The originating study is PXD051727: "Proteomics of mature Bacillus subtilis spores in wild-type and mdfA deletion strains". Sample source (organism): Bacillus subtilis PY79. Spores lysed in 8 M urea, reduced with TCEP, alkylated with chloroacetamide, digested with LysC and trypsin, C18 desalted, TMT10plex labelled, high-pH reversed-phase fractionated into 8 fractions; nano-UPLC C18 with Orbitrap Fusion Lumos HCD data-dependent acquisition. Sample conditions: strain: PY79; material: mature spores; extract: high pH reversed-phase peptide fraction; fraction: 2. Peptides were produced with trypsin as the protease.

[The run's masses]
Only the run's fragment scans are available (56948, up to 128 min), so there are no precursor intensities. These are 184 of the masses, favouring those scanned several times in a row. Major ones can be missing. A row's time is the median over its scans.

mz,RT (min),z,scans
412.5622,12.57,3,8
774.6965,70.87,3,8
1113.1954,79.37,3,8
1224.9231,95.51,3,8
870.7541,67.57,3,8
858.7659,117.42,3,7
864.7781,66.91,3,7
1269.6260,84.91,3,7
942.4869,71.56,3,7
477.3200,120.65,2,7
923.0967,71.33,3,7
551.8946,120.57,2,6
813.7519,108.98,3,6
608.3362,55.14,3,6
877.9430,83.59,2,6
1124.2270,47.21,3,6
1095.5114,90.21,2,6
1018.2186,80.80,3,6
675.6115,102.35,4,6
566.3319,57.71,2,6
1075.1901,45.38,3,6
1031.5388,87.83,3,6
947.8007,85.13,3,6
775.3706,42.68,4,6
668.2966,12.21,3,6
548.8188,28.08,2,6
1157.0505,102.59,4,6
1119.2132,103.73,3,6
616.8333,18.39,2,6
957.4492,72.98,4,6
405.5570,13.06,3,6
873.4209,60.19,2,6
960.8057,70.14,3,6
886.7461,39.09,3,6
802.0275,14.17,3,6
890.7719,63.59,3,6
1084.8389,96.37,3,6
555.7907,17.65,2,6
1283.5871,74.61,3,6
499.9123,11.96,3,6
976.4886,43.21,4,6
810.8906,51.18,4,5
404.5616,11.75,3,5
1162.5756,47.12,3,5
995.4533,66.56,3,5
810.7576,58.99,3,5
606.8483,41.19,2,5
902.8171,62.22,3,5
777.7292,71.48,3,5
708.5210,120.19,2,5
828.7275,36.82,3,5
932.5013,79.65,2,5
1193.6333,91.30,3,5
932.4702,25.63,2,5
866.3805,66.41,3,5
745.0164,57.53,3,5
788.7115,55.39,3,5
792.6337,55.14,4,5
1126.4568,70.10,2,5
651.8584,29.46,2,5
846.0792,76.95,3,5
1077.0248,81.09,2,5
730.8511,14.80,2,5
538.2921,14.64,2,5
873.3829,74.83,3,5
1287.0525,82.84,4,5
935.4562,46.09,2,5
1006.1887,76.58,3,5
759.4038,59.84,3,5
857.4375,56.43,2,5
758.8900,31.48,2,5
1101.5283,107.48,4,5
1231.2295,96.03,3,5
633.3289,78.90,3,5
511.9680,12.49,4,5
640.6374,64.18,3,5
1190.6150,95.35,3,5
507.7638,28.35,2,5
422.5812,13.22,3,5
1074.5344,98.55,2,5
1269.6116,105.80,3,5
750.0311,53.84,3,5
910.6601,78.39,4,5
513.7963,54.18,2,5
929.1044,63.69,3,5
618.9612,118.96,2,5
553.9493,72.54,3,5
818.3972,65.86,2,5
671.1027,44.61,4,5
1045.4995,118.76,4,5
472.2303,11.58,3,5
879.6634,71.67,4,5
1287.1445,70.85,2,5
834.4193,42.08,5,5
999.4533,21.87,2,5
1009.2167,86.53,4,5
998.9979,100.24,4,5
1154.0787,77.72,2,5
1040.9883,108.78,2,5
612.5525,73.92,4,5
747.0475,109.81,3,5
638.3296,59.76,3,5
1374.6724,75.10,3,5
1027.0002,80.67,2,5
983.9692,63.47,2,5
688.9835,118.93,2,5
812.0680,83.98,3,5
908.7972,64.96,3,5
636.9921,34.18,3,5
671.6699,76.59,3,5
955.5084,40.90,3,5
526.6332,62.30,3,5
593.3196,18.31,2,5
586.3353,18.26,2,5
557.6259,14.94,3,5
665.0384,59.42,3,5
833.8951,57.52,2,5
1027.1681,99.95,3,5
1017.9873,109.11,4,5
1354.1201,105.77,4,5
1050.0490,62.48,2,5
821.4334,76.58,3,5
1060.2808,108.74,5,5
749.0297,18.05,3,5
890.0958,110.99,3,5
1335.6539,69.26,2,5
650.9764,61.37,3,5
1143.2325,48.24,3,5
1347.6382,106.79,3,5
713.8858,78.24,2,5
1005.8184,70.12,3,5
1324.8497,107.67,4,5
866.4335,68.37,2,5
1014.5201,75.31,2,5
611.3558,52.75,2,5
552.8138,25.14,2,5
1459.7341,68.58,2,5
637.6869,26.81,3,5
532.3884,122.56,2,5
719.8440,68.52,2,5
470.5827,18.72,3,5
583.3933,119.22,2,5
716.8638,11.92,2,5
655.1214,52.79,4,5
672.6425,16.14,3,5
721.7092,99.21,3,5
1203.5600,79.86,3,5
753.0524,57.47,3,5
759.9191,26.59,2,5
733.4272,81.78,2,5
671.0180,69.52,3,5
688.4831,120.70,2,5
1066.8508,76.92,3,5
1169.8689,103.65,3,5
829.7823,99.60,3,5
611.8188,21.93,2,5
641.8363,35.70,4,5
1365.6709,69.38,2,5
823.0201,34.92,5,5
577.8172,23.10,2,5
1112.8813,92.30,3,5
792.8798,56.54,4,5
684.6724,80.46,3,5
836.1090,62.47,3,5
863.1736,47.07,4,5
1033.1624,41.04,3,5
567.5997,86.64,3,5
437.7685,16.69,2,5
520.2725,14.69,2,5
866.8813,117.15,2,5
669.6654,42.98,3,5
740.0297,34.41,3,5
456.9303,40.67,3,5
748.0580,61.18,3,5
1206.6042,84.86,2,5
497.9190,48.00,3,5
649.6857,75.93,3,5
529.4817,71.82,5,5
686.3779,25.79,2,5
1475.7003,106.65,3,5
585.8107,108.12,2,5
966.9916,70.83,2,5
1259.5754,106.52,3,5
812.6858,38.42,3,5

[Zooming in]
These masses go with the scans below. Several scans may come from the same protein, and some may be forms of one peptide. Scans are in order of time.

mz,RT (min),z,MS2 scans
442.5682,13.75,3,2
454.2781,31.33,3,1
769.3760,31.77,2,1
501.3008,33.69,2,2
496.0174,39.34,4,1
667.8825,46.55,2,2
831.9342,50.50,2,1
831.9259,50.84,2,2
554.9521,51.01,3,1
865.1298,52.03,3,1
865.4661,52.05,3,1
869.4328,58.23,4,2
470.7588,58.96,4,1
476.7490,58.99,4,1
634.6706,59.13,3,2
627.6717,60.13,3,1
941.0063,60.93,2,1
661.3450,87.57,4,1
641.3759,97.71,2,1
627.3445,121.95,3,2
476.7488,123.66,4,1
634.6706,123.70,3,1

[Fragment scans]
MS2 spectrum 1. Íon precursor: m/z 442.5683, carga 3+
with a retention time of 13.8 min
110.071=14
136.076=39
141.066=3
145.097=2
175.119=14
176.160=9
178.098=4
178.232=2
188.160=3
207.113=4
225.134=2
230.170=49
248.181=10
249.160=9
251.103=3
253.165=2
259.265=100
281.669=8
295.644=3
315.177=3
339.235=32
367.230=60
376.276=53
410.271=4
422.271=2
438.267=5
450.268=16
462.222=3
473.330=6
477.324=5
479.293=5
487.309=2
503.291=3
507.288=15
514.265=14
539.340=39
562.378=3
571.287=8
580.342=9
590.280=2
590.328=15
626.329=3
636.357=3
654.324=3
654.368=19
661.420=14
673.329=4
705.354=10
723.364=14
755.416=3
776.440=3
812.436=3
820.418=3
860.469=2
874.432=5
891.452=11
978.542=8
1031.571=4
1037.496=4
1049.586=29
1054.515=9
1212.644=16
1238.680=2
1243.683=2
First choice: (tmt)-HM(ox)GTDYK(tmt)
How sure: high, 99%
Source protein: Chaperone protein DnaK (dnaK, P17820)
Assignments: 376.276 (y1), 539.340 (y2), 654.368 (y3), 755.416 (y4), 812.436 (y5), 367.230 (b1), 514.265 (b2), 571.287 (b3), 636.357 (y3-H2O), 450.268 (b2-CH4SO), 507.288 (b3-CH4SO), 654.324 (b4-H2O), 723.364 (b5-CH4SO), 339.235 (a1), 110.071 (immonium H), 136.076 (immonium Y), 230.170 (cleaved tag)

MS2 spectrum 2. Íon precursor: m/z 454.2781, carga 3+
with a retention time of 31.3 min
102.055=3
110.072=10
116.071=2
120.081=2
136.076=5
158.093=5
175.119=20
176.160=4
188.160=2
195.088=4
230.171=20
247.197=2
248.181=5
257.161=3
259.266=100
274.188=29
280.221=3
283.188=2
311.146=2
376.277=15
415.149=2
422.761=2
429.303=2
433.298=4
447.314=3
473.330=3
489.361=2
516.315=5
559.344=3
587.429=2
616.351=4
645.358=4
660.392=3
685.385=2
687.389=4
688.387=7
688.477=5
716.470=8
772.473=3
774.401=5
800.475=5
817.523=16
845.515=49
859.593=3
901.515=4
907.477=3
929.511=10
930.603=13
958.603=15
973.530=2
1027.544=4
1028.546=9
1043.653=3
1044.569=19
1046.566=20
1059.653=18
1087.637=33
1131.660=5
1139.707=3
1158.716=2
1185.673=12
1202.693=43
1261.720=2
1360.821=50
First choice: (tmt)-K(tmt)EEIEVR
How sure: high, 99%
Source protein: Chaperone protein DnaK (dnaK, P17820)
Assignments: 175.119 (y1), 274.188 (y2), 516.315 (y4), 645.358 (y5), 774.401 (y6), 587.429 (b1), 716.470 (b2), 845.515 (b3), 958.603 (b4), 1087.637 (b5), 158.093 (y1-NH3), 257.161 (y2-NH3), 688.477 (a2), 817.523 (a3), 930.603 (a4), 1059.653 (a5), 1360.821 (prec), 102.055 (immonium E), 230.171 (cleaved tag)

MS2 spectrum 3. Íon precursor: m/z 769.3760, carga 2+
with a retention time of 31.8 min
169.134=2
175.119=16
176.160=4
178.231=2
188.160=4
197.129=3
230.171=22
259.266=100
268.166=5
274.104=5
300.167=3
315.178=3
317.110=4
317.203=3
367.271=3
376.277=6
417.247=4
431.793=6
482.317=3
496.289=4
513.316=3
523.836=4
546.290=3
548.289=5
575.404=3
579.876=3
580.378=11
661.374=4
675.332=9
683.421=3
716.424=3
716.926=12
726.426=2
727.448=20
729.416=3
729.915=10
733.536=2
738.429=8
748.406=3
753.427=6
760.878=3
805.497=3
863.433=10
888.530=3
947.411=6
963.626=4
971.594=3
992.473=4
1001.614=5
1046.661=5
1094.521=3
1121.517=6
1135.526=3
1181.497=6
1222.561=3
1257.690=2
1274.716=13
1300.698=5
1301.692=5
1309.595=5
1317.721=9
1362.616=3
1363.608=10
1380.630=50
First choice: (tmt)-SSSGLSDEEIER
How sure: fairly high, 90%
Source protein: Chaperone protein DnaK (dnaK, P17820)
Assignments: 175.119 (y1), 417.247 (y3), 546.290 (y4), 675.332 (y5), 317.203 (b1), 548.289 (b4), 661.374 (b5), 748.406 (b6), 863.433 (b7), 992.473 (b8), 1121.517 (b9), 230.171 (cleaved tag)

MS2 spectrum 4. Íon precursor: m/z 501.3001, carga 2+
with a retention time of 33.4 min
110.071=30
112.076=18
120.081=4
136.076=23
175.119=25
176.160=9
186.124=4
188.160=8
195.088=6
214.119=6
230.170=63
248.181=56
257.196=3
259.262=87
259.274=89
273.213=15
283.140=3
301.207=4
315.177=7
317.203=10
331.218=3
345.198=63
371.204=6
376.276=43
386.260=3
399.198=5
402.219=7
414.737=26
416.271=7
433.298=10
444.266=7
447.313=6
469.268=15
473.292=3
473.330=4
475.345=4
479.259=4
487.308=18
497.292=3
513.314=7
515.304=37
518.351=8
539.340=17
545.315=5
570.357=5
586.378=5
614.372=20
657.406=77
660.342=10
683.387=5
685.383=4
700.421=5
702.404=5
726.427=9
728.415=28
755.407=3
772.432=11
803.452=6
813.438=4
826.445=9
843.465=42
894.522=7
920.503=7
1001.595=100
First choice: (tmt)-N(deam)GIVNVR
How sure: high, 99%
Source protein: Chaperone protein DnaK (dnaK, P17820)
Assignments: 175.119 (y1), 657.406 (y6), 345.198 (b1), 402.219 (b2), 515.304 (b3), 614.372 (b4), 728.415 (b5), 371.204 (y3-NH3), 497.292 (b3-H2O), 317.203 (a1), 586.378 (a4), 700.421 (a5), 1001.595 (prec), 230.170 (cleaved tag)

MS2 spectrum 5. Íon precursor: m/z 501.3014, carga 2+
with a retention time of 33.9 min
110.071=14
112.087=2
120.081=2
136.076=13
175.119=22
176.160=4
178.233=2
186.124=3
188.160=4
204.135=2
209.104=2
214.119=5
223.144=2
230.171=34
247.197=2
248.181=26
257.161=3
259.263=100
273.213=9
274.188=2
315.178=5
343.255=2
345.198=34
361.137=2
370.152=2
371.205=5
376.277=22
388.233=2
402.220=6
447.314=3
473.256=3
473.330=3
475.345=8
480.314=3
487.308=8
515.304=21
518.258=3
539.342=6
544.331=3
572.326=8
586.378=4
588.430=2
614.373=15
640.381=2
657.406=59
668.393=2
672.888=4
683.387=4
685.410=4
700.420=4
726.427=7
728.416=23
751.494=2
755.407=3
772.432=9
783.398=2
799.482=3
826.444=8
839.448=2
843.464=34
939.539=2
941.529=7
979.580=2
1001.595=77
Same precursor as scan 4. The peaks in common include that scan's b1, b2, b3, b4, b5, y1 and y6.
First choice: (tmt)-N(deam)GIVNVR
How sure: high, 99%
Source protein: Chaperone protein DnaK (dnaK, P17820)
Assignments: 175.119 (y1), 274.188 (y2), 388.233 (y3), 657.406 (y6), 345.198 (b1), 402.220 (b2), 515.304 (b3), 614.373 (b4), 728.416 (b5), 257.161 (y2-NH3), 371.205 (y3-NH3), 640.381 (y6-NH3), 586.378 (a4), 700.420 (a5), 1001.595 (prec), 112.087 (immonium R-NH3), 230.171 (cleaved tag)

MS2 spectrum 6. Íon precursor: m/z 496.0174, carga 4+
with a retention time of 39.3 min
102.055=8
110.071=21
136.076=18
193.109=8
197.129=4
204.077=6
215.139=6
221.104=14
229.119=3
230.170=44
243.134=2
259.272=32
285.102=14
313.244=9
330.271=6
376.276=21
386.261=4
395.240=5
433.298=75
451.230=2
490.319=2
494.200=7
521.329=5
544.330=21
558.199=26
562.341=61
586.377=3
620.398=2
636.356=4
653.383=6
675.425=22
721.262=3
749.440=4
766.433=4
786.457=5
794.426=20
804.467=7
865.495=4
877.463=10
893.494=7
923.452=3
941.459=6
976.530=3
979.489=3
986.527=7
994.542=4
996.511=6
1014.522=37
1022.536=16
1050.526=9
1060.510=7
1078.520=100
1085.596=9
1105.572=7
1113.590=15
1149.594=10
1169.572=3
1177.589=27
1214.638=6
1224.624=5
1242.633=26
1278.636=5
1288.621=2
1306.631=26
First choice: HM(ox)GTDYK(tmt)VEIEGK(tmt)
How sure: high, 99%
Source protein: Chaperone protein DnaK (dnaK, P17820)
Assignments: 376.276 (y1), 433.298 (y2), 562.341 (y3), 675.425 (y4), 804.467 (y5), 285.102 (b2), 558.199 (b5), 721.262 (b6), 1078.520 (b7), 1177.589 (b8), 1306.631 (b9), 544.330 (y3-H2O), 786.457 (y5-H2O), 221.104 (b2-CH4SO), 494.200 (b5-CH4SO), 1014.522 (b7-CH4SO), 1060.510 (b7-H2O), 1113.590 (b8-CH4SO), 1242.633 (b9-CH4SO), 1288.621 (b9-H2O), 1050.526 (a7), 1149.594 (a8), 1278.636 (a9), 215.139 (internal EI-CO), 229.119 (internal VE), 243.134 (internal EI), 521.329 (internal YK(tmt)), 586.377 (internal K(tmt)VE), 620.398 (internal YK(tmt)V), 636.356 (internal DYK(tmt)), 749.440 (internal YK(tmt)VE), 102.055 (immonium E), 110.071 (immonium H), 136.076 (immonium Y), 230.170 (cleaved tag)

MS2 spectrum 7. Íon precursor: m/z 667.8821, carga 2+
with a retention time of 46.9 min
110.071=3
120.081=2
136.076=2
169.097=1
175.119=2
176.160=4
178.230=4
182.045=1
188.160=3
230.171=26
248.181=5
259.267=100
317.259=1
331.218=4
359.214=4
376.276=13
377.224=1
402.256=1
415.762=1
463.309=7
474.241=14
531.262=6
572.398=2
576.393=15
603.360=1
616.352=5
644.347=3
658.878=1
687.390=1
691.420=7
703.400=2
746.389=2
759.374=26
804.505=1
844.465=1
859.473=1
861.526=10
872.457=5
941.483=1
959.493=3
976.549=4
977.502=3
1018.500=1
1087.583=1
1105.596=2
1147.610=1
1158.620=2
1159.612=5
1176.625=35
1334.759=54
First choice: (tmt)-EN(deam)GIDLSK(tmt)
How sure: high, 99%
Source protein: Chaperone protein DnaK (dnaK, P17820)
Assignments: 376.276 (y1), 463.309 (y2), 576.393 (y3), 691.420 (y4), 804.505 (y5), 861.526 (y6), 976.549 (y7), 359.214 (b1), 474.241 (b2), 531.262 (b3), 644.347 (b4), 759.374 (b5), 872.457 (b6), 959.493 (b7), 941.483 (b7-H2O), 331.218 (a1), 616.352 (a4), 844.465 (a6), 658.878 (prec-H2O(2+)), 1334.759 (prec), 230.171 (cleaved tag)

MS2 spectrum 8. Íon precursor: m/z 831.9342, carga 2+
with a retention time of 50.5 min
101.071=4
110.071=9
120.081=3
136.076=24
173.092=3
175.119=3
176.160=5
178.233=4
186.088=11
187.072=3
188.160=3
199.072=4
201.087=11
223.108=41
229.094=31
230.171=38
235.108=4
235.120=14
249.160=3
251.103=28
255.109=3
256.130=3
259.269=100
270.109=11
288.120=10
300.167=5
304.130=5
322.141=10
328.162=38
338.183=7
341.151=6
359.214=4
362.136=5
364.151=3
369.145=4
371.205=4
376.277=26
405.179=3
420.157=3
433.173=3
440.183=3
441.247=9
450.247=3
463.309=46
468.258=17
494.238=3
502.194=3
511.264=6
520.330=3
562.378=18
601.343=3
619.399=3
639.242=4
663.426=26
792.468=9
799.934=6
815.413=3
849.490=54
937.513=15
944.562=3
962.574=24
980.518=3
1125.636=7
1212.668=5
First choice: SYAESYLGETVSK(tmt)
How sure: fairly high, 90%
Source protein: Chaperone protein DnaK (dnaK, P17820)
Assignments: 376.277 (y1), 463.309 (y2), 562.378 (y3), 663.426 (y4), 792.468 (y5), 849.490 (y6), 962.574 (y7), 1125.636 (y8), 1212.668 (y9), 251.103 (b2), 322.141 (b3), 944.562 (y7-H2O), 304.130 (b3-H2O), 433.173 (b4-H2O), 223.108 (a2), 173.092 (internal AE-CO), 187.072 (internal GE), 201.087 (internal AE), 235.108 (internal YA), 270.109 (internal AES-H2O), 288.120 (internal AES), 364.151 (internal YAE), 136.076 (immonium Y), 230.171 (cleaved tag)

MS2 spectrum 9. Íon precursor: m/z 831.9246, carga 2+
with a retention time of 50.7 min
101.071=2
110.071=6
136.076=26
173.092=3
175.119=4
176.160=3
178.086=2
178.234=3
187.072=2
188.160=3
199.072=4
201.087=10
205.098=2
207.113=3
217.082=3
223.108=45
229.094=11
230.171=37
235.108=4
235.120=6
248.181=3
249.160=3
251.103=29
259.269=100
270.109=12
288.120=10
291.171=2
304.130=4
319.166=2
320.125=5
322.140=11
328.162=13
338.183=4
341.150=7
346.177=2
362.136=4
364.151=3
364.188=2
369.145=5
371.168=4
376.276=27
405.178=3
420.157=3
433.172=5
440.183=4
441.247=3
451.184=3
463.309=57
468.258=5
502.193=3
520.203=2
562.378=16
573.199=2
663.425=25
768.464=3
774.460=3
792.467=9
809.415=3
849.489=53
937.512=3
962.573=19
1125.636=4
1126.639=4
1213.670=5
Same precursor as scan 8 and at about the same time. The peaks in common include that scan's y1, y2, y3, y4, y5, y6, y7 and y8.
First choice: SYAESYLGETVSK(tmt)
How sure: high, 99%
Source protein: Chaperone protein DnaK (dnaK, P17820)
Assignments: 376.276 (y1), 463.309 (y2), 562.378 (y3), 663.425 (y4), 792.467 (y5), 849.489 (y6), 962.573 (y7), 1125.636 (y8), 251.103 (b2), 322.140 (b3), 451.184 (b4), 774.460 (y5-H2O), 304.130 (b3-H2O), 433.172 (b4-H2O), 520.203 (b5-H2O), 223.108 (a2), 173.092 (internal AE-CO), 187.072 (internal GE), 199.072 (internal ES-H2O), 201.087 (internal AE), 207.113 (internal YA-CO), 217.082 (internal ES), 235.108 (internal YA), 270.109 (internal AES-H2O), 288.120 (internal AES), 346.177 (internal SYL-H2O), 364.151 (internal YAE), 364.188 (internal SYL), 136.076 (immonium Y), 230.171 (cleaved tag), 1126.639 (y8 iso1)

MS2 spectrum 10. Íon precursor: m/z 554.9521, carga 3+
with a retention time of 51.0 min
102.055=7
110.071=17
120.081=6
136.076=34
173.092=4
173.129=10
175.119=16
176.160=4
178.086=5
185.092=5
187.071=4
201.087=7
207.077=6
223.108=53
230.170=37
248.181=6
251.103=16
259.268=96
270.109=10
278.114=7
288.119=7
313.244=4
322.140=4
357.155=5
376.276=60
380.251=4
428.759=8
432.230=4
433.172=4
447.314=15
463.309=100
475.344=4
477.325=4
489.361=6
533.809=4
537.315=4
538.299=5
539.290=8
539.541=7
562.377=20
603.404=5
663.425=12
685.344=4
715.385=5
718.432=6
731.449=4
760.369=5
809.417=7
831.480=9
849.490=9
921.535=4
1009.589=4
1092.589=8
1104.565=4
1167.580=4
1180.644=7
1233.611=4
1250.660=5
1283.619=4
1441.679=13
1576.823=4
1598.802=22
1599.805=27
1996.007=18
The same neutral mass as scan 9, in a different charge state and at about the same time. The peaks in common include that scan's b2, b3, y1, y2, y3, y4 and y6.
First choice: SYAESYLGETVSK(tmt)
How sure: high, 99%
Source protein: Chaperone protein DnaK (dnaK, P17820)
Assignments: 376.276 (y1), 463.309 (y2), 562.377 (y3), 663.425 (y4), 849.490 (y6), 251.103 (b2), 322.140 (b3), 831.480 (y6-H2O), 433.172 (b4-H2O), 223.108 (a2), 270.109 (internal AES-H2O), 288.119 (internal AES), 102.055 (immonium E), 136.076 (immonium Y), 230.170 (cleaved tag)

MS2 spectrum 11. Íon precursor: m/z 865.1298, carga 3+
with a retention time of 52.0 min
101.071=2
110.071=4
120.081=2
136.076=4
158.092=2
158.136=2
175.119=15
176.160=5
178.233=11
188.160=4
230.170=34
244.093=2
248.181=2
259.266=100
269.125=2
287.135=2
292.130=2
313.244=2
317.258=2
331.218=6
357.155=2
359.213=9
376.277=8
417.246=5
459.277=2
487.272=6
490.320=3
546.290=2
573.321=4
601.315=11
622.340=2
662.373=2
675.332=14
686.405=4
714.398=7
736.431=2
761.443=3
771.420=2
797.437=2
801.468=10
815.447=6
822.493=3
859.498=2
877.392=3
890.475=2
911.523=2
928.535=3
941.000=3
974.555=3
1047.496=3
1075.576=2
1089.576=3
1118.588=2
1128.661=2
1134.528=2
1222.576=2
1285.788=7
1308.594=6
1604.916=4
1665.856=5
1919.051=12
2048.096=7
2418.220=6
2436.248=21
Relative to scan 3, the neutral mass is about 1055.63 Da heavier. Recurring here: that scan's y1, y3, y4 and y5. Shifted by that mass: that scan's b7 to 1919.051 (b14 here), b8 to 2048.096 (b15 here).
First choice: (tmt)-EQNITIK(tmt)SSSGLSDEEIER
How sure: high, 99%
Source protein: Chaperone protein DnaK (dnaK, P17820)
Assignments: 175.119 (y1), 417.246 (y3), 546.290 (y4), 675.332 (y5), 877.392 (y7), 1047.496 (y9), 1134.528 (y10), 1308.594 (y12), 1665.856 (y13), 359.213 (b1), 487.272 (b2), 601.315 (b3), 714.398 (b4), 815.447 (b5), 928.535 (b6), 1285.788 (b7), 1919.051 (b14), 2048.096 (b15), 158.092 (y1-NH3), 287.135 (y2-NH3), 797.437 (b5-H2O), 331.218 (a1), 459.277 (a2), 573.321 (a3), 686.405 (a4), 101.071 (immonium Q), 230.170 (cleaved tag)

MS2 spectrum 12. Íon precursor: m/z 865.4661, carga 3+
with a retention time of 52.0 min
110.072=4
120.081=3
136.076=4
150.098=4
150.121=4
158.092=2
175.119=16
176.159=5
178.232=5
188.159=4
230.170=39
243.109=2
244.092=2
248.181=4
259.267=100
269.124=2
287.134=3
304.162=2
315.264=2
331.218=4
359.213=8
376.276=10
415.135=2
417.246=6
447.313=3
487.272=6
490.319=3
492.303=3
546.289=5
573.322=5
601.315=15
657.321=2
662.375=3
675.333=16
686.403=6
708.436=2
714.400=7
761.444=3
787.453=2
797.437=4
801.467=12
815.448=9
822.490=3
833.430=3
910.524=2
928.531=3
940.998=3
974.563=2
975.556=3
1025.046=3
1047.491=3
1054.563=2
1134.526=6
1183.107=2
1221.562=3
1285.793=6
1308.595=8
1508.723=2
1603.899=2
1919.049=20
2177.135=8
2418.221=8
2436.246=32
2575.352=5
First choice: (tmt)-EQNITIK(tmt)SSSGLSDEEIER via the M+1 peak
How sure: high, 99%
Source protein: Chaperone protein DnaK (dnaK, P17820)
Assignments: 175.119 (y1), 304.162 (y2), 417.246 (y3), 546.289 (y4), 675.333 (y5), 1047.491 (y9), 1134.526 (y10), 1221.562 (y11), 1308.595 (y12), 833.430 (y13(2+)), 359.213 (b1), 487.272 (b2), 601.315 (b3), 714.400 (b4), 815.448 (b5), 928.531 (b6), 1285.793 (b7), 1603.899 (b11), 1919.049 (b14), 2177.135 (b16), 158.092 (y1-NH3), 287.134 (y2-NH3), 657.321 (y5-H2O), 797.437 (b5-H2O), 910.524 (b6-H2O), 331.218 (a1), 573.322 (a3), 686.403 (a4), 787.453 (a5), 230.170 (cleaved tag)

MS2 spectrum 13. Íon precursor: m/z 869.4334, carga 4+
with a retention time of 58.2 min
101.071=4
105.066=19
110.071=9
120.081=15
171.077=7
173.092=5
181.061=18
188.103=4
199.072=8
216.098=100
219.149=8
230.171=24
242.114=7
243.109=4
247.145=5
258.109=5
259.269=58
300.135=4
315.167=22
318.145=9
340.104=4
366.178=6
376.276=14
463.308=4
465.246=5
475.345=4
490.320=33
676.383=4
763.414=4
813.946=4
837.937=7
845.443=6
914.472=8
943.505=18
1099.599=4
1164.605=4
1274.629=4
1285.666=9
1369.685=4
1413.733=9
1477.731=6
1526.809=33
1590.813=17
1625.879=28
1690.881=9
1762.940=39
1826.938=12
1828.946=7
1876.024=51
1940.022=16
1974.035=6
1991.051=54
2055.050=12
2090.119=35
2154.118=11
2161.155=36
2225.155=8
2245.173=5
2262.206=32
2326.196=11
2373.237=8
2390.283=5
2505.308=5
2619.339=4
First choice: SQVFSTAADNQTAVDIHVLQGERPM(ox)SADNK(tmt)
How sure: high, 98%
Source protein: Chaperone protein DnaK (dnaK, P17820)
Assignments: 376.276 (y1), 490.320 (y2), 676.383 (y4), 763.414 (y5), 1477.731 (y11), 1590.813 (y12), 845.443 (y13(2+)), 1826.938 (y14), 1940.022 (y15), 2055.050 (y16), 2154.118 (y17), 2225.155 (y18), 2326.196 (y19), 216.098 (b2), 315.167 (b3), 943.505 (y7-CH4SO), 1099.599 (y8-CH4SO), 1274.629 (y9-H2O), 1285.666 (y10-CH4SO), 1413.733 (y11-CH4SO), 1526.809 (y12-CH4SO), 1625.879 (y13-CH4SO), 1762.940 (y14-CH4SO), 1876.024 (y15-CH4SO), 1991.051 (y16-CH4SO), 2090.119 (y17-CH4SO), 2161.155 (y18-CH4SO), 2262.206 (y19-CH4SO), 2619.339 (y22-CH4SO), 199.072 (b2-NH3), 188.103 (a2), 258.109 (internal AAD), 366.178 (internal DIH), 465.246 (internal VDIH), 101.071 (immonium Q), 110.071 (immonium H), 120.081 (immonium F), 230.171 (cleaved tag)

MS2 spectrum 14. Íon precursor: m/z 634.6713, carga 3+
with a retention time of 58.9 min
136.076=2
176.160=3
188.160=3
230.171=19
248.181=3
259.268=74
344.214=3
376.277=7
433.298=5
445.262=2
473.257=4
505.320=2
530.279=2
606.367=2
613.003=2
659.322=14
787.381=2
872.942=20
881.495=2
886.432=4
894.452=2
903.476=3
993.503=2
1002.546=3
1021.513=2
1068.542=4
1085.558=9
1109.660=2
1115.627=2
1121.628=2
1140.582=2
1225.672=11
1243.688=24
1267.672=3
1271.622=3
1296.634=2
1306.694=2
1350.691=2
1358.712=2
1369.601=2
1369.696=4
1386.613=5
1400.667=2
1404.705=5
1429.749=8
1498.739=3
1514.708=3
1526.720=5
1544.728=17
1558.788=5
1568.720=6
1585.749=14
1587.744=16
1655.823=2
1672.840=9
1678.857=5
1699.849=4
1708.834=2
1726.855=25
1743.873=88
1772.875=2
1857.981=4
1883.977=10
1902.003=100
First choice: none found

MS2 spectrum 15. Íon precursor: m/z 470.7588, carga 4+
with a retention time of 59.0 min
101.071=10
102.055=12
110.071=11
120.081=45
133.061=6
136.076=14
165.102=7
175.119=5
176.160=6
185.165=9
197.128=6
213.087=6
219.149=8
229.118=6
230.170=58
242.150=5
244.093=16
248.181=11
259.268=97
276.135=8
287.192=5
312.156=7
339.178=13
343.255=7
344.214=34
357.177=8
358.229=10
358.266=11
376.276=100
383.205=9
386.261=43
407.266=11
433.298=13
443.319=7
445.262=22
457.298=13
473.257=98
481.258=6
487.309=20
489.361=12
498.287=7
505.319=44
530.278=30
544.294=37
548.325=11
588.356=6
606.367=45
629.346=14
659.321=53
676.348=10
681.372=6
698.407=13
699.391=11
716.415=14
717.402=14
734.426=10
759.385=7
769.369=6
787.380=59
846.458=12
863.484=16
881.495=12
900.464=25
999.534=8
First choice: (tmt)-NEADQLVFQTEK(tmt)
How sure: high, 99%
Source protein: Chaperone protein DnaK (dnaK, P17820)
Assignments: 376.276 (y1), 505.319 (y2), 606.367 (y3), 734.426 (y4), 881.495 (y5), 344.214 (b1), 473.257 (b2), 544.294 (b3), 659.321 (b4), 787.380 (b5), 900.464 (b6), 999.534 (b7), 358.266 (y1-H2O), 487.309 (y2-H2O), 588.356 (y3-H2O), 716.415 (y4-H2O), 717.402 (y4-NH3), 863.484 (y5-H2O), 769.369 (b5-H2O), 445.262 (a2), 759.385 (a5), 242.150 (internal QL), 244.093 (internal DQ), 276.135 (internal FQ), 357.177 (internal DQL), 101.071 (immonium Q), 102.055 (immonium E), 120.081 (immonium F), 230.170 (cleaved tag)

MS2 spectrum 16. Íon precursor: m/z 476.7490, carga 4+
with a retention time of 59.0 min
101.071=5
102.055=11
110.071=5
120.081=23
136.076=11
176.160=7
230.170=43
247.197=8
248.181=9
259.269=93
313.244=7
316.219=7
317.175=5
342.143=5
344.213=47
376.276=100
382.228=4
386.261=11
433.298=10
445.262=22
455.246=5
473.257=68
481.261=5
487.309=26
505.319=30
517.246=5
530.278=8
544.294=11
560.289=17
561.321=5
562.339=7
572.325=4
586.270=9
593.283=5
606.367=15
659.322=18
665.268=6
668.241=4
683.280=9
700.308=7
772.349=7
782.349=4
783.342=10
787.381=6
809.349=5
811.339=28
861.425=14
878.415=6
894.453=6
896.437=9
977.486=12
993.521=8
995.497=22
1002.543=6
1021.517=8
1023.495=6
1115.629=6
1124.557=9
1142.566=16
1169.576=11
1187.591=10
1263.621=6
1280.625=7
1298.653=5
Compared with scan 15, the neutral mass is about 23.96 Da heavier. The peaks in common include that scan's b1, b2, b3, y1, y2 and y3. Moved by the same mass: scan 15's b4 to 683.280, b5 to 811.339, b7 to 1023.495.
First choice: (tmt)-NEADQLVFQTEK(tmt) and an aluminium ion in place of three protons (+23.958 Da), position not fixed by the fragments
How sure: fairly high, 90%
Source protein: Chaperone protein DnaK (dnaK, P17820)
Assignments: 376.276 (y1), 505.319 (y2), 606.367 (y3), 344.213 (b1), 473.257 (b2), 544.294 (b3), 683.280 (b4), 811.339 (b5), 1023.495 (b7), 487.309 (y2-H2O), 455.246 (b2-H2O), 665.268 (b4-H2O), 316.219 (a1), 445.262 (a2), 783.342 (a5), 995.497 (a7), 101.071 (immonium Q), 102.055 (immonium E), 120.081 (immonium F), 230.170 (cleaved tag)

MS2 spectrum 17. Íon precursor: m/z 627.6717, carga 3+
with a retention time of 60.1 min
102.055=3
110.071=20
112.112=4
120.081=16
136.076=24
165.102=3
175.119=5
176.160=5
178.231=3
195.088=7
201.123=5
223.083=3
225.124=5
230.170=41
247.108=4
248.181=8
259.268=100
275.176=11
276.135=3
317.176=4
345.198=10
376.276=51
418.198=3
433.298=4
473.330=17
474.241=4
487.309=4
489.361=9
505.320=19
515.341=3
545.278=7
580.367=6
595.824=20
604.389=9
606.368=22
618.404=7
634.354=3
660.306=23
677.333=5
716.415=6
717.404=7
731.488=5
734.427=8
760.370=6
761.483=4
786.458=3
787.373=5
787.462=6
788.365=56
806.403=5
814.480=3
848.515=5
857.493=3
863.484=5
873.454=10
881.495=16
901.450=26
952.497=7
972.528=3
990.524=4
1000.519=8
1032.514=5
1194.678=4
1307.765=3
Compared with scan 15, the neutral mass is about 0.99 Da heavier. The peaks in common include scan 15's y1, y2, y3, y4 and y5. Shifted by that mass: scan 15's b1 to 345.198, b2 to 474.241, b3 to 545.278, b4 to 660.306, b5 to 788.365.
First choice: (tmt)-N(deam)EADQLVFQTEK(tmt)
How sure: high, 99%
Source protein: Chaperone protein DnaK (dnaK, P17820)
Assignments: 376.276 (y1), 505.320 (y2), 606.368 (y3), 734.427 (y4), 881.495 (y5), 345.198 (b1), 474.241 (b2), 545.278 (b3), 660.306 (b4), 788.365 (b5), 901.450 (b6), 1000.519 (b7), 487.309 (y2-H2O), 716.415 (y4-H2O), 717.404 (y4-NH3), 863.484 (y5-H2O), 760.370 (a5), 873.454 (a6), 972.528 (a7), 276.135 (internal FQ), 102.055 (immonium E), 120.081 (immonium F), 230.170 (cleaved tag)

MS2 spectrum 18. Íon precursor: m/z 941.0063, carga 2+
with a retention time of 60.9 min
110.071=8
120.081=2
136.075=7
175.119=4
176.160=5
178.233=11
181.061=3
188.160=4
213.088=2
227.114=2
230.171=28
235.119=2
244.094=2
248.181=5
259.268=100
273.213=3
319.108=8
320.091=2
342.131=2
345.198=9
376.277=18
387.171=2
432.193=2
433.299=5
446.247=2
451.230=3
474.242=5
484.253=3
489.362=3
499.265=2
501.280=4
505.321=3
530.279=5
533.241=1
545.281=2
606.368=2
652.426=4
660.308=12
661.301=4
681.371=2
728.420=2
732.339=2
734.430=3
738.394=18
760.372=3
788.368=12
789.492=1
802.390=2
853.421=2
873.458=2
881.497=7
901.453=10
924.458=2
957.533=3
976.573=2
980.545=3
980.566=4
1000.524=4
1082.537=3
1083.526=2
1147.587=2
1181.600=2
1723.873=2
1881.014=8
Same neutral mass as scan 17, in a different charge state. Shared peaks include that scan's b5, b6, b7, y1, y2, y3, y4 and y5.
First choice: (tmt)-N(deam)EADQLVFQTEK(tmt)
How sure: high, 99%
Source protein: Chaperone protein DnaK (dnaK, P17820)
Assignments: 376.277 (y1), 505.321 (y2), 606.368 (y3), 734.430 (y4), 881.497 (y5), 980.566 (y6), 345.198 (b1), 474.242 (b2), 545.281 (b3), 660.308 (b4), 788.368 (b5), 901.453 (b6), 1000.524 (b7), 1147.587 (b8), 446.247 (a2), 760.372 (a5), 873.458 (a6), 1881.014 (prec), 120.081 (immonium F), 230.171 (cleaved tag)

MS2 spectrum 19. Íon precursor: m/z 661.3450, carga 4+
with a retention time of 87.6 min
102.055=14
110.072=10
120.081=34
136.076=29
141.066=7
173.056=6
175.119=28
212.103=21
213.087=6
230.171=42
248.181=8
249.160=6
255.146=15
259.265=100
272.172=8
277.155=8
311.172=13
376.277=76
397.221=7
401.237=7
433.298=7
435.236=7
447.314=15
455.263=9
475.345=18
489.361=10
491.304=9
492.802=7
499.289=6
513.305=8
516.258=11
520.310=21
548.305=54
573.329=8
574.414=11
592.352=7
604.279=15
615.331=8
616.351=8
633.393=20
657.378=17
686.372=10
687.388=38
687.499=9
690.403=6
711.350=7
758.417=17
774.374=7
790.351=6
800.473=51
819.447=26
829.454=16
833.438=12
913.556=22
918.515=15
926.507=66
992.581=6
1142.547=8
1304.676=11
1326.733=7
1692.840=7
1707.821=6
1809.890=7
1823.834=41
First choice: (tmt)-ALDSAIIAAADEC(cam)SVPAGGALAVDR
How sure: fairly high, 90%
Source protein: Methylenetetrahydrofolate--tRNA-(uracil-5-)-methyltransferase TrmFO (trmFO, P39815)
Assignments: 175.119 (y1), 758.417 (y8), 829.454 (y9), 926.507 (y10), 616.351 (b4), 687.388 (b5), 800.473 (b6), 913.556 (b7), 102.055 (immonium E), 230.171 (cleaved tag)

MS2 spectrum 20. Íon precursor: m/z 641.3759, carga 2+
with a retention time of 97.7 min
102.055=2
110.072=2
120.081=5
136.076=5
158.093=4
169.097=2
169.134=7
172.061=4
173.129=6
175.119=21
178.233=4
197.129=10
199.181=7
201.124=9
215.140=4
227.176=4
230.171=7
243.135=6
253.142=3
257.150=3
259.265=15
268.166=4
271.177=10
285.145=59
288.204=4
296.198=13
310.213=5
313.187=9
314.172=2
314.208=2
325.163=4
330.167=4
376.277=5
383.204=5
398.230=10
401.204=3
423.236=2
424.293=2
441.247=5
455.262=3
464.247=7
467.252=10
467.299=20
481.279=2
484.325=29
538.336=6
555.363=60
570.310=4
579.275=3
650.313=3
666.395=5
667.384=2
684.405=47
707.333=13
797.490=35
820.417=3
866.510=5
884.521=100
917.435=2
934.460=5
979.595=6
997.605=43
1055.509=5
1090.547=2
First choice: not identified

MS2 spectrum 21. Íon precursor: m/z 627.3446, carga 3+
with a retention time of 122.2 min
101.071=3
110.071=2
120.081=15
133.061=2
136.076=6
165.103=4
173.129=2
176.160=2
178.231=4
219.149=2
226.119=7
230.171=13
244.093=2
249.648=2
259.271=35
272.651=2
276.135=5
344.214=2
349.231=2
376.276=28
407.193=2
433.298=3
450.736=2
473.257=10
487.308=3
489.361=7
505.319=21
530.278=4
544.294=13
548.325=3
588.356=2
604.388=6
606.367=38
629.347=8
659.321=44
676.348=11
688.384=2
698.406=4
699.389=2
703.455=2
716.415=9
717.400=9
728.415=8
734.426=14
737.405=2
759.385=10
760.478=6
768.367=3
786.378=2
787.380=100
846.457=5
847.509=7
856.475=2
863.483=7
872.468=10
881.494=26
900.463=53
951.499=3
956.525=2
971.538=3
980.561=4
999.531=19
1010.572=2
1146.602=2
Same neutral mass as scan 15, at another charge, but 63 min later. The peaks in common include that scan's b5, b6, b7, y1, y2, y3, y4 and y5.
First choice: (tmt)-NEADQLVFQTEK(tmt)
How sure: high, 99%
Source protein: Chaperone protein DnaK (dnaK, P17820)
Assignments: 376.276 (y1), 505.319 (y2), 606.367 (y3), 734.426 (y4), 881.494 (y5), 980.561 (y6), 344.214 (b1), 473.257 (b2), 544.294 (b3), 659.321 (b4), 787.380 (b5), 900.463 (b6), 999.531 (b7), 1146.602 (b8), 487.308 (y2-H2O), 588.356 (y3-H2O), 716.415 (y4-H2O), 717.400 (y4-NH3), 863.483 (y5-H2O), 759.385 (a5), 872.468 (a6), 971.538 (a7), 244.093 (internal DQ), 276.135 (internal FQ), 101.071 (immonium Q), 120.081 (immonium F), 230.171 (cleaved tag)

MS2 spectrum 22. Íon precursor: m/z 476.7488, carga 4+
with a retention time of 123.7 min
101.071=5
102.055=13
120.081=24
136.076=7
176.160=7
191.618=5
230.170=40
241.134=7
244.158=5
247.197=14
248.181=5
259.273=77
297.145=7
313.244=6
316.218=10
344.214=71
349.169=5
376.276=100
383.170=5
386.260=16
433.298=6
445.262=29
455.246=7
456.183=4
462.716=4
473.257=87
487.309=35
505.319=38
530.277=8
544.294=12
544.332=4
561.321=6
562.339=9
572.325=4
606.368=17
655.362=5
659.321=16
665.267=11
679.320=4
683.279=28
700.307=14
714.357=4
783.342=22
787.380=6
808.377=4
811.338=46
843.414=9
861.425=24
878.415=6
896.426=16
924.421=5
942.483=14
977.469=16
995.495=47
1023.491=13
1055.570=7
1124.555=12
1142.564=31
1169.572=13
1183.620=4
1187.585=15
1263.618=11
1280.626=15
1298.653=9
The same precursor as scan 16, but 65 min later. Recurring here: scan 16's b2, b3, b4, b5, b7, y1, y2 and y3.
First choice: (tmt)-NEADQLVFQTEK(tmt) plus an aluminium ion in place of three protons (+23.958 Da), site not determined
How sure: fairly high, 90%
Source protein: Chaperone protein DnaK (dnaK, P17820)
Assignments: 376.276 (y1), 505.319 (y2), 606.368 (y3), 344.214 (b1), 473.257 (b2), 544.294 (b3), 683.279 (b4), 811.338 (b5), 924.421 (b6), 1023.491 (b7), 487.309 (y2-H2O), 244.158 (y2-H2O(2+)), 455.246 (b2-H2O), 665.267 (b4-H2O), 316.218 (a1), 445.262 (a2), 783.342 (a5), 896.426 (a6), 995.495 (a7), 101.071 (immonium Q), 102.055 (immonium E), 120.081 (immonium F), 230.170 (cleaved tag)

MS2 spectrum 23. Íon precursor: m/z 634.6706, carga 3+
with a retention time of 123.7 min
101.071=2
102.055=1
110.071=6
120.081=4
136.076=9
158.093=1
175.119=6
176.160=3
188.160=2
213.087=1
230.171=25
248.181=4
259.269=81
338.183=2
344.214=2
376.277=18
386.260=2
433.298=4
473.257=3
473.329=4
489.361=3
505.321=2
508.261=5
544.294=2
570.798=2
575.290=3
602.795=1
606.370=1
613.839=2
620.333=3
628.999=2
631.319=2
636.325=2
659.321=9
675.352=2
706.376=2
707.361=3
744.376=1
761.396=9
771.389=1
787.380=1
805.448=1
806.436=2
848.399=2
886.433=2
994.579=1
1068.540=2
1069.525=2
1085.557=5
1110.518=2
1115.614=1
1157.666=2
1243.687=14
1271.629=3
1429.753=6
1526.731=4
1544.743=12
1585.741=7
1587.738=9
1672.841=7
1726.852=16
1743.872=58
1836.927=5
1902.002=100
First choice: none found

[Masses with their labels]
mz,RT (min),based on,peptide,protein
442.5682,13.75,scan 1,(tmt)-HM(ox)GTDYK(tmt),dnaK
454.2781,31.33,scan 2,(tmt)-K(tmt)EEIEVR,dnaK
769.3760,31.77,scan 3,(tmt)-SSSGLSDEEIER,dnaK
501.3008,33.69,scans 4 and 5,(tmt)-N(deam)GIVNVR,dnaK
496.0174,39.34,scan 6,HM(ox)GTDYK(tmt)VEIEGK(tmt),dnaK
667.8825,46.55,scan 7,(tmt)-EN(deam)GIDLSK(tmt),dnaK
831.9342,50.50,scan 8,SYAESYLGETVSK(tmt),dnaK
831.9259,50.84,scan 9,SYAESYLGETVSK(tmt),dnaK
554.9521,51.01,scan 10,SYAESYLGETVSK(tmt),dnaK
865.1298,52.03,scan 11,(tmt)-EQNITIK(tmt)SSSGLSDEEIER,dnaK
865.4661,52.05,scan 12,(tmt)-EQNITIK(tmt)SSSGLSDEEIER via the M+1 peak,dnaK
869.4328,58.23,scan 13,SQVFSTAADNQTAVDIHVLQGERPM(ox)SADNK(tmt),dnaK
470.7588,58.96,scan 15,(tmt)-NEADQLVFQTEK(tmt),dnaK
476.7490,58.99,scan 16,"(tmt)-NEADQLVFQTEK(tmt), carrying an aluminium ion in place of three protons (+23.958 Da) at an undetermined site",dnaK
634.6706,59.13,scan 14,unknown,-
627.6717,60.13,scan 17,(tmt)-N(deam)EADQLVFQTEK(tmt),dnaK
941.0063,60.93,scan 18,(tmt)-N(deam)EADQLVFQTEK(tmt),dnaK
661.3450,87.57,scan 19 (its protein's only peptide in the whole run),(tmt)-ALDSAIIAAADEC(cam)SVPAGGALAVDR,trmFO (rests on one peptide)
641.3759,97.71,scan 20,unknown,-
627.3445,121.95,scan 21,(tmt)-NEADQLVFQTEK(tmt),dnaK
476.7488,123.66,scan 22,"(tmt)-NEADQLVFQTEK(tmt), carrying an aluminium ion in place of three protons (+23.958 Da) at an undetermined site",dnaK
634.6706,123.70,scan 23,unknown,-

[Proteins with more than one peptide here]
- Scans 1, 2, 3, 4, 5, 6, 7, 8, 9, 10, 11, 12, 13, 15, 16, 17, 18, 21 and 22: 10 peptides of Chaperone protein DnaK (dnaK, P17820). These scans cover residues 70-82, 99-111, 217-224, 393-422, 451-457, 466-484 and 500-518 of its 611 residues.